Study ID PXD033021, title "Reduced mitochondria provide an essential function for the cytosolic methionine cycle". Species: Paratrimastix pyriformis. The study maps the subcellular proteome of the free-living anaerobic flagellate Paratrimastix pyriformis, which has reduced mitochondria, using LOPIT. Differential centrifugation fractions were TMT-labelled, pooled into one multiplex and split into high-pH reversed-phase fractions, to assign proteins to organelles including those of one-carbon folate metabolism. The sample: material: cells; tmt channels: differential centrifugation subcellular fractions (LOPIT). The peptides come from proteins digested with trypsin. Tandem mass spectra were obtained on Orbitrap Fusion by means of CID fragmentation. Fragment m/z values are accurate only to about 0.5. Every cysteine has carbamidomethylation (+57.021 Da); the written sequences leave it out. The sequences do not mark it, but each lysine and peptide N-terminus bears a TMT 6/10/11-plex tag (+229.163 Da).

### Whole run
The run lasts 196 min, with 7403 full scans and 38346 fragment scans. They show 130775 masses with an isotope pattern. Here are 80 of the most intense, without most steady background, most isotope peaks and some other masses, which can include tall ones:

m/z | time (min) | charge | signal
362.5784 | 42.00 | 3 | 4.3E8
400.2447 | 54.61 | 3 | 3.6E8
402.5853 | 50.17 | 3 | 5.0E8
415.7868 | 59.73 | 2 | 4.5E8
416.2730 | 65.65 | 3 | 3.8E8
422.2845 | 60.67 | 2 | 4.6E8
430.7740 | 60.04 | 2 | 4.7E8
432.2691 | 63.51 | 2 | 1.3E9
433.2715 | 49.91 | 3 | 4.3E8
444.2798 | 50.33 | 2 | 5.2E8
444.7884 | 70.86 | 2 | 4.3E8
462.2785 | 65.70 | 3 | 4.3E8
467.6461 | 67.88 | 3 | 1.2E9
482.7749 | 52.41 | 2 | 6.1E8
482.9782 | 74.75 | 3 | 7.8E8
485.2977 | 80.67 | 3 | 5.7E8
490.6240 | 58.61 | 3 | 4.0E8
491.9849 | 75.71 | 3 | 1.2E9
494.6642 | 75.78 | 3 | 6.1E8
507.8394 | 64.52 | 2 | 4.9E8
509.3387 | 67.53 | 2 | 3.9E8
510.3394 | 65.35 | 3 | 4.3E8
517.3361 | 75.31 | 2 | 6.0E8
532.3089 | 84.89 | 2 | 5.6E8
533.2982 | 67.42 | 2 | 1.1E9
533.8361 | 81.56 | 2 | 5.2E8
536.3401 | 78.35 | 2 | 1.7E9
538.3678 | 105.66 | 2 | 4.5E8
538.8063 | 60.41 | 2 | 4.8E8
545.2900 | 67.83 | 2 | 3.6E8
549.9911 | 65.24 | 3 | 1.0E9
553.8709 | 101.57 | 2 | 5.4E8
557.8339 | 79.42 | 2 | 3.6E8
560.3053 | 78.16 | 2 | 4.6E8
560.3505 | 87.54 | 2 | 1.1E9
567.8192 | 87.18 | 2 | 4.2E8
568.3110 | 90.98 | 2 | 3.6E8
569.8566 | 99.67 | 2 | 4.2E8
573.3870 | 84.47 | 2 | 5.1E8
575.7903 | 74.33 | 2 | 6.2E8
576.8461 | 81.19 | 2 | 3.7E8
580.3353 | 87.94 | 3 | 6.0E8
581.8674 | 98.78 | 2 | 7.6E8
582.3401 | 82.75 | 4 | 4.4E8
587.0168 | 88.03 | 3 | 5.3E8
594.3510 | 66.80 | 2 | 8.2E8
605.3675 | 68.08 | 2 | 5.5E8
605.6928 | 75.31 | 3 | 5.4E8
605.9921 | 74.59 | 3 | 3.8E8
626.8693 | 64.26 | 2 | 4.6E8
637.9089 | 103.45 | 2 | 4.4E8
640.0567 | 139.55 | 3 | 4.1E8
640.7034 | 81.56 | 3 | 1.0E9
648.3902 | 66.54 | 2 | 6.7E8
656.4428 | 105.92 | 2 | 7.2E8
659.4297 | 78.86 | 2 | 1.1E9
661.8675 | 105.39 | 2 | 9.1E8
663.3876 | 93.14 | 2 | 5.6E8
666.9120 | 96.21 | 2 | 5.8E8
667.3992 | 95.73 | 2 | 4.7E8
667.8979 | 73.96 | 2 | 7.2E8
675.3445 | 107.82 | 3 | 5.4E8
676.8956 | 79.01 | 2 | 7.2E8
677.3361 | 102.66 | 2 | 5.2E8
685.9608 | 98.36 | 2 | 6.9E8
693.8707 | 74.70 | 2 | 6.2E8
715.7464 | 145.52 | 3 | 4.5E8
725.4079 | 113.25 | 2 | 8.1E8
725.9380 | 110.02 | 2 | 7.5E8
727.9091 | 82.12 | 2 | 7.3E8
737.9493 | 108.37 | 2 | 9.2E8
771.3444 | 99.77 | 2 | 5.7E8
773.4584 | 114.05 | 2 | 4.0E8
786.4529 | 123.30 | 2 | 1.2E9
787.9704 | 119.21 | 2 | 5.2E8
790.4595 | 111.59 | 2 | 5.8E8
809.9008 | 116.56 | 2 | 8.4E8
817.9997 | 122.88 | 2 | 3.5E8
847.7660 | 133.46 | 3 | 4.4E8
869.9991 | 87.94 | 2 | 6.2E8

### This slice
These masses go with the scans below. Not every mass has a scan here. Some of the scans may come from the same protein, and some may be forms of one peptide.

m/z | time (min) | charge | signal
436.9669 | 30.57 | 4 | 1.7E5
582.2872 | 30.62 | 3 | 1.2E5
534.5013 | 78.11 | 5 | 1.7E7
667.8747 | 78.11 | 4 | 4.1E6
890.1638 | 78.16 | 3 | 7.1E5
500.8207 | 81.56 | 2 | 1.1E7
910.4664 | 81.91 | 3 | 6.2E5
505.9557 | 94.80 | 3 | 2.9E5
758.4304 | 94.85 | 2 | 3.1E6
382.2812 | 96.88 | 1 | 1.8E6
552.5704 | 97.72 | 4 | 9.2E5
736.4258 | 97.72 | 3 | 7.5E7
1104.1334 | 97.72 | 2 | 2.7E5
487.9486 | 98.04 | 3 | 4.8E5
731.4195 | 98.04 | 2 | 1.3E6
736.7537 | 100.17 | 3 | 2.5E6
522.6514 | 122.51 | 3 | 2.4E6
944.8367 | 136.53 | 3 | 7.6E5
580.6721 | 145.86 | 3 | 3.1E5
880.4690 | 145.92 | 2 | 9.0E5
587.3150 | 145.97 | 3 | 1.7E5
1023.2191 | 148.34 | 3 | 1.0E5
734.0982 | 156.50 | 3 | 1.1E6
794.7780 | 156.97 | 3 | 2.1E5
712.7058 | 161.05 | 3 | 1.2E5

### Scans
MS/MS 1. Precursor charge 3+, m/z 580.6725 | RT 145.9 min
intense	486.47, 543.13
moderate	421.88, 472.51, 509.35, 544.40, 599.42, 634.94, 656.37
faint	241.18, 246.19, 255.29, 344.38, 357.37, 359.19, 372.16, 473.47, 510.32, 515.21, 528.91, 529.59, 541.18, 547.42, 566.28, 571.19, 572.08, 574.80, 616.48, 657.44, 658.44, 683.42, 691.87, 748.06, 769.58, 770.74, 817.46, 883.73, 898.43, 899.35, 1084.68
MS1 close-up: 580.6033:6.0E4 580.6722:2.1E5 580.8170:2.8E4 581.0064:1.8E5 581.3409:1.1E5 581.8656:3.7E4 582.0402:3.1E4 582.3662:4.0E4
Labelled peaks:
  246.19 y2+
  255.29 b3++
  344.38 a2+
  357.37 b5++
  359.19 y3+
  372.16 b2+
  421.88 b6++
  472.51 y4+
  473.47 y4+ iso1
  486.47 b7++
  509.35 b3+
  510.32 b3+ iso1
  543.13 y10++ or b8++
  574.80 p-H2O+++
  599.42 b9++
  616.48 y11++
  634.94 b10++
  656.37 y6+ or b4+
  691.87 b11++
  748.06 b12++
  769.58 y7+
  770.74 y7+ iso1
  898.43 y8+
Top hit: AAHFGEELLALLAR, 0.99
From: Kinesin-like protein (PAPYR_8701, A0ABQ8UFJ9)

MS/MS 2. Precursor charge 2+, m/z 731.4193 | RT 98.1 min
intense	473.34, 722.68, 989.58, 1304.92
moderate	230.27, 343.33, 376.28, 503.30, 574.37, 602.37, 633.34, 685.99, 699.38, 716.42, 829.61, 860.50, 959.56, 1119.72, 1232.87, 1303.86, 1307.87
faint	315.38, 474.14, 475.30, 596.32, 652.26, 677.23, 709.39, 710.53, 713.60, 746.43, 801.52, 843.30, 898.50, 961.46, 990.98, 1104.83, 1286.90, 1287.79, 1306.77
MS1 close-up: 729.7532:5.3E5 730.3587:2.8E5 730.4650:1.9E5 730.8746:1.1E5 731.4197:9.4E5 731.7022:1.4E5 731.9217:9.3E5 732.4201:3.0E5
Labelled peaks:
  315.38 a1+
  343.33 b1+
  376.28 y1+
  473.34 y2+
  474.14 y2+ iso1
  475.30 a2+
  503.30 b2+
  574.37 a3+
  602.37 b3+
  633.34 y3+
  699.38 b4-NH3+
  716.42 b4+
  722.68 p-H2O++
  746.43 y4+
  801.52 a5+
  829.61 b5+
  860.50 y5+
  959.56 y6+
  989.58 b6+
  1119.72 y7+
Top hit: LCVNLCPK, 0.99
From: Kinesin-like protein (PAPYR_8701, A0ABQ8UFJ9)

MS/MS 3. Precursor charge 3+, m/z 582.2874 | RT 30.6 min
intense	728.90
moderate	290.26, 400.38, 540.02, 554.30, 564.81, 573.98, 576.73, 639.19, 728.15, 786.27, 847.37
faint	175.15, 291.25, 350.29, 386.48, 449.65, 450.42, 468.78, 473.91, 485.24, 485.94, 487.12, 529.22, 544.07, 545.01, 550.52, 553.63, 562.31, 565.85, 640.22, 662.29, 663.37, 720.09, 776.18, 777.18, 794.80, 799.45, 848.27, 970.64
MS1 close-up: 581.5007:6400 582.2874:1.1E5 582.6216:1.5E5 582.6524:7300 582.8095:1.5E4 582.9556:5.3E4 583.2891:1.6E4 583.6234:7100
Labelled peaks:
  175.15 y1+
  290.26 y2+
  400.38 b5++
  449.65 b6++
  473.91 y8++
  485.24 b7++
  545.01 b8-H2O++
  553.63 b8++
  639.19 y5+
  640.22 y5+ iso1
  662.29 b4+
  728.15 b11++
  786.27 b12++
  799.45 b5+
  847.37 y7+
  848.27 y7+ iso1
Top hit: NFGNHVAHPHDDR, 0.99
From: Malate dehydrogenase (PAPYR_213, A0ABQ8UWY7)

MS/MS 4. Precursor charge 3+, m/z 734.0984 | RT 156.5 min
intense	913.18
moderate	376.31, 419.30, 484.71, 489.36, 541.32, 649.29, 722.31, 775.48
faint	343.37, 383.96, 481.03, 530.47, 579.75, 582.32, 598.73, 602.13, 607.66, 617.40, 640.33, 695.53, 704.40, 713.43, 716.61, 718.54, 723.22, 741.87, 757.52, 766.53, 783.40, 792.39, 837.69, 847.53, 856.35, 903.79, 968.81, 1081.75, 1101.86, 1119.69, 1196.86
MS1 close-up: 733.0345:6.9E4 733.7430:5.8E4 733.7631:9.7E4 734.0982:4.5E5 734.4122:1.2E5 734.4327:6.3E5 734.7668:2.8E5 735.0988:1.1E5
Labelled peaks:
  343.37 b1+
  376.31 y1+
  383.96 b6++
  419.30 b7++
  484.71 b8++
  489.36 y2+
  541.32 b9++
  582.32 b4+
  617.40 y3+
  649.29 b11++
  695.53 b5+
  704.40 b12-H2O++
  713.43 b12++
  718.54 y4+
  741.87 b13++
  757.52 y5-H2O+
  766.53 b6+
  775.48 y5+
  783.40 b14-H2O++
  792.39 b14++
  837.69 b7+
  847.53 b15-H2O++
  903.79 y6+
  913.18 b16++
  968.81 b8+
  1081.75 b9+
  1119.69 y8+
  1196.86 b10+
Top hit: LPAALAAMLDTQGTQLK, 0.99
From: TAR RNA loop binding protein (PAPYR_5422, A0ABQ8UJA2)

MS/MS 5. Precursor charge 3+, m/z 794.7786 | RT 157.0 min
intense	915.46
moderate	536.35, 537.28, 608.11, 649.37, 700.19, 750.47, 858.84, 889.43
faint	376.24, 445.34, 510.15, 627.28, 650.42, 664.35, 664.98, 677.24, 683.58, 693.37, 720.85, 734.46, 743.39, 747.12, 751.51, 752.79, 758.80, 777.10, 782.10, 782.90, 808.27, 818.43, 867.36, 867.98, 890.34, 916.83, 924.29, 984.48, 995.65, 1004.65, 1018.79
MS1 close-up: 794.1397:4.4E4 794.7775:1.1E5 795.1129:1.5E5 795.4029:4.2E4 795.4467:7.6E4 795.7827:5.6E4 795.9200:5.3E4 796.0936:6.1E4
Labelled peaks:
  376.24 y1+
  536.35 y2+
  537.28 y2+ iso1
  608.11 b10++
  649.37 y3+
  650.42 y3+ iso1
  664.35 b11++
  700.19 b12++
  734.46 b13-H2O++
  743.39 b13++
  750.47 y4+
  751.51 y4+ iso1
  782.90 y12++
  867.36 b15++
  889.43 b7+
  890.34 b7+ iso1
  915.46 b16-H2O++
  984.48 y6+
Top hit: GSLM(+15.99)LAAPEVIASFTLCK, 0.99
From: dihydropyrimidinase (PAPYR_3271, A0ABQ8UQ69)

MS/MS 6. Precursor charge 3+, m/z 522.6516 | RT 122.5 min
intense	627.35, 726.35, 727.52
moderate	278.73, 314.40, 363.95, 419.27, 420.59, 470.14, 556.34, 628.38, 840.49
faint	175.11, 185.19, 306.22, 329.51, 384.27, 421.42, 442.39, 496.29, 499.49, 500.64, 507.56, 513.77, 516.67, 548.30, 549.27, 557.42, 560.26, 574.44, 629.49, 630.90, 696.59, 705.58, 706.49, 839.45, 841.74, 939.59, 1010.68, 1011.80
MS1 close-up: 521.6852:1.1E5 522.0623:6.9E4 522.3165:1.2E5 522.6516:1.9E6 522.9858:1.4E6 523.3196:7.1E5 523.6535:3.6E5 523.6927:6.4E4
Labelled peaks:
  175.11 y1+
  278.73 y4++
  306.22 y2+
  314.40 y5++
  363.95 y6++
  419.27 y3+
  420.59 y7++ or b6++
  442.39 b2+
  470.14 y8++ or b7++
  499.49 b3+
  516.67 p-H2O+++
  556.34 y4+
  557.42 y4+ iso1
  574.44 b9++
  627.35 y5+
  630.90 b10++
  696.59 b11++
  726.35 y6+
  727.52 b5+
  839.45 y7+
  840.49 b6+
  939.59 b7+
  1010.68 b8+
  1011.80 b8+ iso1
Top hit: VIGEVIVAHLMR, 0.99
From: dihydropyrimidinase (PAPYR_3271, A0ABQ8UQ69)

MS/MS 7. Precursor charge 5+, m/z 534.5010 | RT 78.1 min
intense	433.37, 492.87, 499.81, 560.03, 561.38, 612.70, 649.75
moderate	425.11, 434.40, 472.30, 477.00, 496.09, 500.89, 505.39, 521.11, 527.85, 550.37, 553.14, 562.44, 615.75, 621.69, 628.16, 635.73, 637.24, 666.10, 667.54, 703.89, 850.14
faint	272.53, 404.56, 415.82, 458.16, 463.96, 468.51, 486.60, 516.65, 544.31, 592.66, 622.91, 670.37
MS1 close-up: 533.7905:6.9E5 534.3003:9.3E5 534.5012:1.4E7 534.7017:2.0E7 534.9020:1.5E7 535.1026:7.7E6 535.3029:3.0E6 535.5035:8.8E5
Labelled peaks:
  404.56 b5++
  425.11 b9+++
  433.37 y2+
  434.40 y2+ iso1
  458.16 b10+++
  468.51 b6++
  472.30 b2+
  496.09 b11+++
  544.31 y3-NH3+
  561.38 y3+
  562.44 y3+ iso1
  592.66 y8++
  612.70 b14+++
  621.69 y14+++
  637.24 b9++
  649.75 y9++
  666.10 b15+++
  670.37 b4+
Top hit: LEPTHQVTHVNLVHCLQGK, 0.99
From: Kinesin-like protein (PAPYR_8701, A0ABQ8UFJ9)

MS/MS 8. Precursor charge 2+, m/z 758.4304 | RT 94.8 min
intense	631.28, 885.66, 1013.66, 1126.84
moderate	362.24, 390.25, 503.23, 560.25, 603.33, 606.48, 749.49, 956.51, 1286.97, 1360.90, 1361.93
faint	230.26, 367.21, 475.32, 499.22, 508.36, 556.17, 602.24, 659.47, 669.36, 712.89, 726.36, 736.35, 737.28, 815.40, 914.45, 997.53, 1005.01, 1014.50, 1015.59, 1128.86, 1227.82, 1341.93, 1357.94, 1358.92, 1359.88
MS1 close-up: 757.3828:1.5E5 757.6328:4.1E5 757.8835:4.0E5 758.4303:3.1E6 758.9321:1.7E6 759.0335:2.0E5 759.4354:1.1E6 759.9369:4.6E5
Labelled peaks:
  362.24 a1+
  390.25 b1+
  475.32 a2+
  503.23 b2+
  560.25 b3+
  602.24 y6+
  603.33 a4+
  631.28 b4+
  749.49 p-H2O++
  815.40 b6+
  885.66 y9+
  914.45 b7+
  956.51 y10+
  997.53 b8-H2O+
  1013.66 y11+
  1014.50 y11+ iso1
  1015.59 b8+
  1126.84 y12+
  1128.86 b9+
  1227.82 b10+
  1341.93 b12+
Top hit: CLGAPSVTIVGGR, 0.99
From: dihydropyrimidinase (PAPYR_3271, A0ABQ8UQ69)

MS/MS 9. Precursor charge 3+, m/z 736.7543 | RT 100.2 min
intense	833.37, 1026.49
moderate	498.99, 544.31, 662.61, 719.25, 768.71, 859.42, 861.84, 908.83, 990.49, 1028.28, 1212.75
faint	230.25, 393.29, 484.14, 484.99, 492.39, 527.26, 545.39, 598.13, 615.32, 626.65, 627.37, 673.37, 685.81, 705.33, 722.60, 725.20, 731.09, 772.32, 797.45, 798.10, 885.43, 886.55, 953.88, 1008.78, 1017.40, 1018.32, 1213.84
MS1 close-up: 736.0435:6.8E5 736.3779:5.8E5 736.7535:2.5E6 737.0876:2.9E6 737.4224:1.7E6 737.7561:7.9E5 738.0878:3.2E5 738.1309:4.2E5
Labelled peaks:
  393.29 b1+
  492.39 b2+
  498.99 b4++
  527.26 y5-NH3+
  544.31 y5+
  545.39 y5+ iso1
  662.61 b7++
  673.37 y6+
  719.25 b8++
  731.09 p-H2O+++
  768.71 b9++
  772.32 y7+
  833.37 b10++
  859.42 y13++
  861.84 b11++
  885.43 y8+
  886.55 y8+ iso1
  908.83 y14++
  953.88 b13++
  1008.78 b14-H2O++
  1017.40 b14++
  1212.75 y11+
  1213.84 y11+ iso1
Top hit: YVFKPTEIVQ(+0.98)GPSQR, 0.98
From: Kinesin-like protein (PAPYR_8701, A0ABQ8UFJ9)

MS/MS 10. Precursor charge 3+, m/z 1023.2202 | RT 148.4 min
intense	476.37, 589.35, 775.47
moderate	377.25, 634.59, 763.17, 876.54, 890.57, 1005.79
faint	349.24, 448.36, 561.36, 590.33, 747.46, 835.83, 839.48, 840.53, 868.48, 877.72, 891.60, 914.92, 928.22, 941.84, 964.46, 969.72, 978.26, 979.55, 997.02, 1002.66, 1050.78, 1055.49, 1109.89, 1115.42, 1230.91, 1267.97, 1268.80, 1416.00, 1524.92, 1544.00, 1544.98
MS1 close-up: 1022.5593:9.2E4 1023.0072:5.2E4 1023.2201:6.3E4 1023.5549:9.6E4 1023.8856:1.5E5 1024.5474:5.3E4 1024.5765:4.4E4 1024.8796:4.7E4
Labelled peaks:
  634.59 y13++
  763.17 y15++
  839.48 y9+
  840.53 y9+ iso1
  890.57 b5+
  891.60 b5+ iso1
  969.72 b6-H2O+
  1115.42 b18++
  1267.97 y13+
  1268.80 y13+ iso1
  1416.00 b10+
  1524.92 y15+
  1544.00 b12+
Top hit: TFLWLPELADGAPCPPPHPLAVAAAAR, 0.55
From: TAR RNA loop binding protein (PAPYR_5422, A0ABQ8UJA2), if the peptide is right

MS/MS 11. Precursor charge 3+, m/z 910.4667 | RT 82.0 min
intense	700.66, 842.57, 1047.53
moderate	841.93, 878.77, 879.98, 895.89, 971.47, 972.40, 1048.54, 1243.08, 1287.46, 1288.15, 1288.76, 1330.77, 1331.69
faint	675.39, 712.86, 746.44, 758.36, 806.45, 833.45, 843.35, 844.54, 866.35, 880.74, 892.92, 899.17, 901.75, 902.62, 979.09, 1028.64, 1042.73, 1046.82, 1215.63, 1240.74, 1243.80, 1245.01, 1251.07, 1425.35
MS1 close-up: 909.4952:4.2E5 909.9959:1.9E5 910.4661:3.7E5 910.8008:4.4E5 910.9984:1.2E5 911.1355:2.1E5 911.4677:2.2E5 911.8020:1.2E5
Labelled peaks:
  675.39 b5+
  700.66 y11++
  746.44 b6+
  758.36 y12++
  806.45 y13++
  841.93 y14++
  844.54 b13++
  879.98 b14++
  971.47 y9+
  979.09 b16++
  1042.73 y10+
  1047.53 b9+
  1048.54 b9+ iso1
  1215.63 b11+
  1243.08 b21++
  1330.77 b12+
  1331.69 b12+ iso1
Top hit: AGGMEAGEDAPDKAPTPTSLEAR, 0.99
From: TAR RNA loop binding protein (PAPYR_5422, A0ABQ8UJA2)

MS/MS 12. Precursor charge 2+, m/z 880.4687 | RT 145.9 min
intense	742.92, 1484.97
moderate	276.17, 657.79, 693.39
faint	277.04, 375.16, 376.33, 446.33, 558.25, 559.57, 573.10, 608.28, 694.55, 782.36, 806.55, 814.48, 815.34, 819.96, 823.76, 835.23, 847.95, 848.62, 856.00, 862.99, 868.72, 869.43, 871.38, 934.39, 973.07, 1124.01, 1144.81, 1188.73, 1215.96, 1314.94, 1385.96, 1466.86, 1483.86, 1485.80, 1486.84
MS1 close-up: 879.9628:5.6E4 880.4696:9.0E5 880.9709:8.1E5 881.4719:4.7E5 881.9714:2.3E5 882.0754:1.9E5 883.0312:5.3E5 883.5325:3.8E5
Labelled peaks:
  276.17 y2+
  375.16 y3+
  446.33 y4+
  1144.81 b9+
  1215.96 b10+
  1314.94 b11+
  1385.96 b12+
  1484.97 b13+
  1485.80 b13+ iso1
Top hit: TSMLGTNPIAVAVPC, 0.99
From: Malate dehydrogenase (PAPYR_213, A0ABQ8UWY7)

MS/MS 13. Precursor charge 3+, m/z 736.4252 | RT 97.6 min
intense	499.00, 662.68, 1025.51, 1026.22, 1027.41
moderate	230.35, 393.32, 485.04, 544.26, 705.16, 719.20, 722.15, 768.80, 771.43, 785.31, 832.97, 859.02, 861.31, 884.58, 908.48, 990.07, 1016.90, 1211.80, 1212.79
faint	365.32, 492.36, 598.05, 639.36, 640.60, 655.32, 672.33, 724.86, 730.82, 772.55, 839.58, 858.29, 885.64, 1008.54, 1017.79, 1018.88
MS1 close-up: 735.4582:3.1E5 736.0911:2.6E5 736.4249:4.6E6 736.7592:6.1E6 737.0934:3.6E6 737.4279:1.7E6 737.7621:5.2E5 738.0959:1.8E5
Compared with scan 9, this peptide measures about 0.99 Da lighter. The peaks in common include scan 9's b2+, b4++, b7++, b8++, b9++, b10++, y5+ and y14++.
Labelled peaks:
  365.32 a1+
  393.32 b1+
  492.36 b2+
  499.00 b4++
  544.26 y5+
  598.05 b6++ or y11-NH3++
  639.36 b3+
  655.32 y6-NH3+
  662.68 b7++
  672.33 y6+
  719.20 b8++
  730.82 p-H2O+++
  768.80 b9++
  771.43 y7+
  772.55 y7+ iso1
  785.31 y12++
  832.97 b10++
  861.31 b11++
  884.58 y8+
  885.64 y8+ iso1
  908.48 y14++
  1016.90 b14++
  1211.80 y11+
Top hit: YVFKPTEIVQGPSQR, 0.99
From: Kinesin-like protein (PAPYR_8701, A0ABQ8UFJ9)

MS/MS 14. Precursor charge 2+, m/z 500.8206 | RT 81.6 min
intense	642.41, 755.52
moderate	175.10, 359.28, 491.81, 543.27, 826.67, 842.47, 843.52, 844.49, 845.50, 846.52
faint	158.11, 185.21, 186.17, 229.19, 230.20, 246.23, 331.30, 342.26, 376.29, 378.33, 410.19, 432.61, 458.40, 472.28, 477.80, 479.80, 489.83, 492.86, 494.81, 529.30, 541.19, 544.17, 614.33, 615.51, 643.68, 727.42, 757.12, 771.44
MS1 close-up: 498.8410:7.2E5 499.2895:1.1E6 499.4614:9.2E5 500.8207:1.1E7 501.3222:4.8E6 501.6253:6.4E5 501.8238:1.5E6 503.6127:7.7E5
Labelled peaks:
  158.11 y1-NH3+
  175.10 y1+
  229.19 y2-NH3+
  246.23 y2+
  331.30 a1+
  342.26 y3-NH3+
  359.28 y3+ or b1+
  458.40 y4+
  472.28 b2+
  491.81 p-H2O++
  529.30 y5+
  543.27 b3+
  544.17 b3+ iso1
  614.33 a4+
  642.41 y6+
  727.42 a5+
  755.52 b5+
  826.67 b6+
Top hit: ELAVLAR, 0.99
From: dihydropyrimidinase (PAPYR_3271, A0ABQ8UQ69)

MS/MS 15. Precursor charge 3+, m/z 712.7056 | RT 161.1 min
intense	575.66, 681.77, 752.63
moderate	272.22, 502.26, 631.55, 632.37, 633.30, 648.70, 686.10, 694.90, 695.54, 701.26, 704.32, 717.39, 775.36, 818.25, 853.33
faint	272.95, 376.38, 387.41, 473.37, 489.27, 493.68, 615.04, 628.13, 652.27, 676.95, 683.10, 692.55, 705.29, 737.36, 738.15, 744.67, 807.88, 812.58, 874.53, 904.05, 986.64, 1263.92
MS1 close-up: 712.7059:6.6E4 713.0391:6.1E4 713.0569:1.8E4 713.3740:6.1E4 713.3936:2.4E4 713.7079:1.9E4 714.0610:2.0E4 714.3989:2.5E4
Labelled peaks:
  272.22 y2+
  502.26 y4+
  575.66 y10++
  631.55 y11-H2O++ or b8++
  633.30 y5+
  681.77 b9++
  704.32 y6+
  705.29 y6+ iso1
  717.39 b10++
  752.63 b11++
  775.36 y7+
  818.25 b12++
  874.53 y8+
  986.64 b6+
Top hit: LLWNTEYLVAAMDDPR, 0.99
From: TAR RNA loop binding protein (PAPYR_5422, A0ABQ8UJA2)

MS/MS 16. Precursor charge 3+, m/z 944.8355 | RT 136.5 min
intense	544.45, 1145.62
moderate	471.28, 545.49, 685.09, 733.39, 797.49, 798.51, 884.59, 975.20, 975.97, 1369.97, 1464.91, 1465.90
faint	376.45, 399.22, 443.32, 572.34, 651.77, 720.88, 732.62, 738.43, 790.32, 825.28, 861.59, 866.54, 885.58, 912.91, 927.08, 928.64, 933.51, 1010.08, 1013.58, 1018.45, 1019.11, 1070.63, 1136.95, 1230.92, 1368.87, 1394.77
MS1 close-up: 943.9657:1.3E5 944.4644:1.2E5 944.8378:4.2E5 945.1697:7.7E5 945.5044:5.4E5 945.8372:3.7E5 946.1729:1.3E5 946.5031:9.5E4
Labelled peaks:
  376.45 y1+
  399.22 y6++
  443.32 a3+
  471.28 b3+
  544.45 y3+
  545.49 y3+ iso1
  685.09 y11++
  720.88 y12++
  738.43 b6+
  797.49 y6+
  798.51 y6+ iso1
  825.28 b14++
  866.54 b7+
  884.59 y7+
  885.58 y7+ iso1
  975.20 b16++
  1013.58 b8+
  1018.45 b17++
  1070.63 y8+ or b9+
  1368.87 y11+
  1464.91 b12+
  1465.90 b12+ iso1
Top hit: GAIPVAQFGCYAPSNWSPGVPAK, 0.99
From: Kinesin-like protein (PAPYR_8701, A0ABQ8UFJ9)

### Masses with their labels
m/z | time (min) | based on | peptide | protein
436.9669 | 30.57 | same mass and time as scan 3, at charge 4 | NFGNHVAHPHDDR | Malate dehydrogenase (A0ABQ8UWY7)
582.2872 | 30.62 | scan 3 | NFGNHVAHPHDDR | Malate dehydrogenase (A0ABQ8UWY7)
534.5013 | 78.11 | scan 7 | LEPTHQVTHVNLVHCLQGK | Kinesin-like protein (A0ABQ8UFJ9)
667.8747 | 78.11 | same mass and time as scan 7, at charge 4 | LEPTHQVTHVNLVHCLQGK | Kinesin-like protein (A0ABQ8UFJ9)
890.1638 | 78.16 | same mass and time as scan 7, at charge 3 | LEPTHQVTHVNLVHCLQGK | Kinesin-like protein (A0ABQ8UFJ9)
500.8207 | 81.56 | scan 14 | ELAVLAR | dihydropyrimidinase (A0ABQ8UQ69)
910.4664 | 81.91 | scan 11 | AGGMEAGEDAPDKAPTPTSLEAR | TAR RNA loop binding protein (A0ABQ8UJA2)
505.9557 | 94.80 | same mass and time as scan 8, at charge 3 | CLGAPSVTIVGGR | dihydropyrimidinase (A0ABQ8UQ69)
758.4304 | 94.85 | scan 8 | CLGAPSVTIVGGR | dihydropyrimidinase (A0ABQ8UQ69)
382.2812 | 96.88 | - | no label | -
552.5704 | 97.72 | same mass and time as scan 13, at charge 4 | YVFKPTEIVQGPSQR | Kinesin-like protein (A0ABQ8UFJ9)
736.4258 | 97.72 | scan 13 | YVFKPTEIVQGPSQR | Kinesin-like protein (A0ABQ8UFJ9)
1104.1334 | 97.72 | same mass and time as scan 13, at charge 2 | YVFKPTEIVQGPSQR | Kinesin-like protein (A0ABQ8UFJ9)
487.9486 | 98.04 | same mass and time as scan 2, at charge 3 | LCVNLCPK | Kinesin-like protein (A0ABQ8UFJ9)
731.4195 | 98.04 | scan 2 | LCVNLCPK | Kinesin-like protein (A0ABQ8UFJ9)
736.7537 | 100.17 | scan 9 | YVFKPTEIVQ(+0.98)GPSQR | Kinesin-like protein (A0ABQ8UFJ9)
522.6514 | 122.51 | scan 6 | VIGEVIVAHLMR | dihydropyrimidinase (A0ABQ8UQ69)
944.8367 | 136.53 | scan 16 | GAIPVAQFGCYAPSNWSPGVPAK | Kinesin-like protein (A0ABQ8UFJ9)
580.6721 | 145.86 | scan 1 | AAHFGEELLALLAR | Kinesin-like protein (A0ABQ8UFJ9)
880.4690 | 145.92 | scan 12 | TSMLGTNPIAVAVPC | Malate dehydrogenase (A0ABQ8UWY7)
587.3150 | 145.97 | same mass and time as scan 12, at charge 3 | TSMLGTNPIAVAVPC | Malate dehydrogenase (A0ABQ8UWY7)
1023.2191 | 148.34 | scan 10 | TFLWLPELADGAPCPPPHPLAVAAAAR (uncertain) | TAR RNA loop binding protein (A0ABQ8UJA2), if the peptide is right
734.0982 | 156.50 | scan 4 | LPAALAAMLDTQGTQLK | TAR RNA loop binding protein (A0ABQ8UJA2)
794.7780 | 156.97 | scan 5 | GSLM(+15.99)LAAPEVIASFTLCK | dihydropyrimidinase (A0ABQ8UQ69)
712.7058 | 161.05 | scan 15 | LLWNTEYLVAAMDDPR | TAR RNA loop binding protein (A0ABQ8UJA2)

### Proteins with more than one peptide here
- Scans 1, 2, 7, 9, 13 and 16: 5 peptides of Kinesin-like protein (PAPYR_8701, A0ABQ8UFJ9). These scans cover residues 680-698, 772-794, 808-821, 900-907 and 923-937 of its 988 residues.
- Scans 3 and 12: 2 peptides of Malate dehydrogenase (PAPYR_213, A0ABQ8UWY7). These scans cover residues 869-883 and 971-983 of its 1080 residues.
- Scans 4, 11 and 15: 3 peptides of TAR RNA loop binding protein (PAPYR_5422, A0ABQ8UJA2). These scans cover residues 583-599, 1027-1049 and 1072-1087 of its 1726 residues. Scan 10 may belong here too.
- Scans 5, 6, 8 and 14: 4 peptides of dihydropyrimidinase (PAPYR_3271, A0ABQ8UQ69). These scans cover residues 190-196, 211-228, 313-324 and 477-489 of its 539 residues.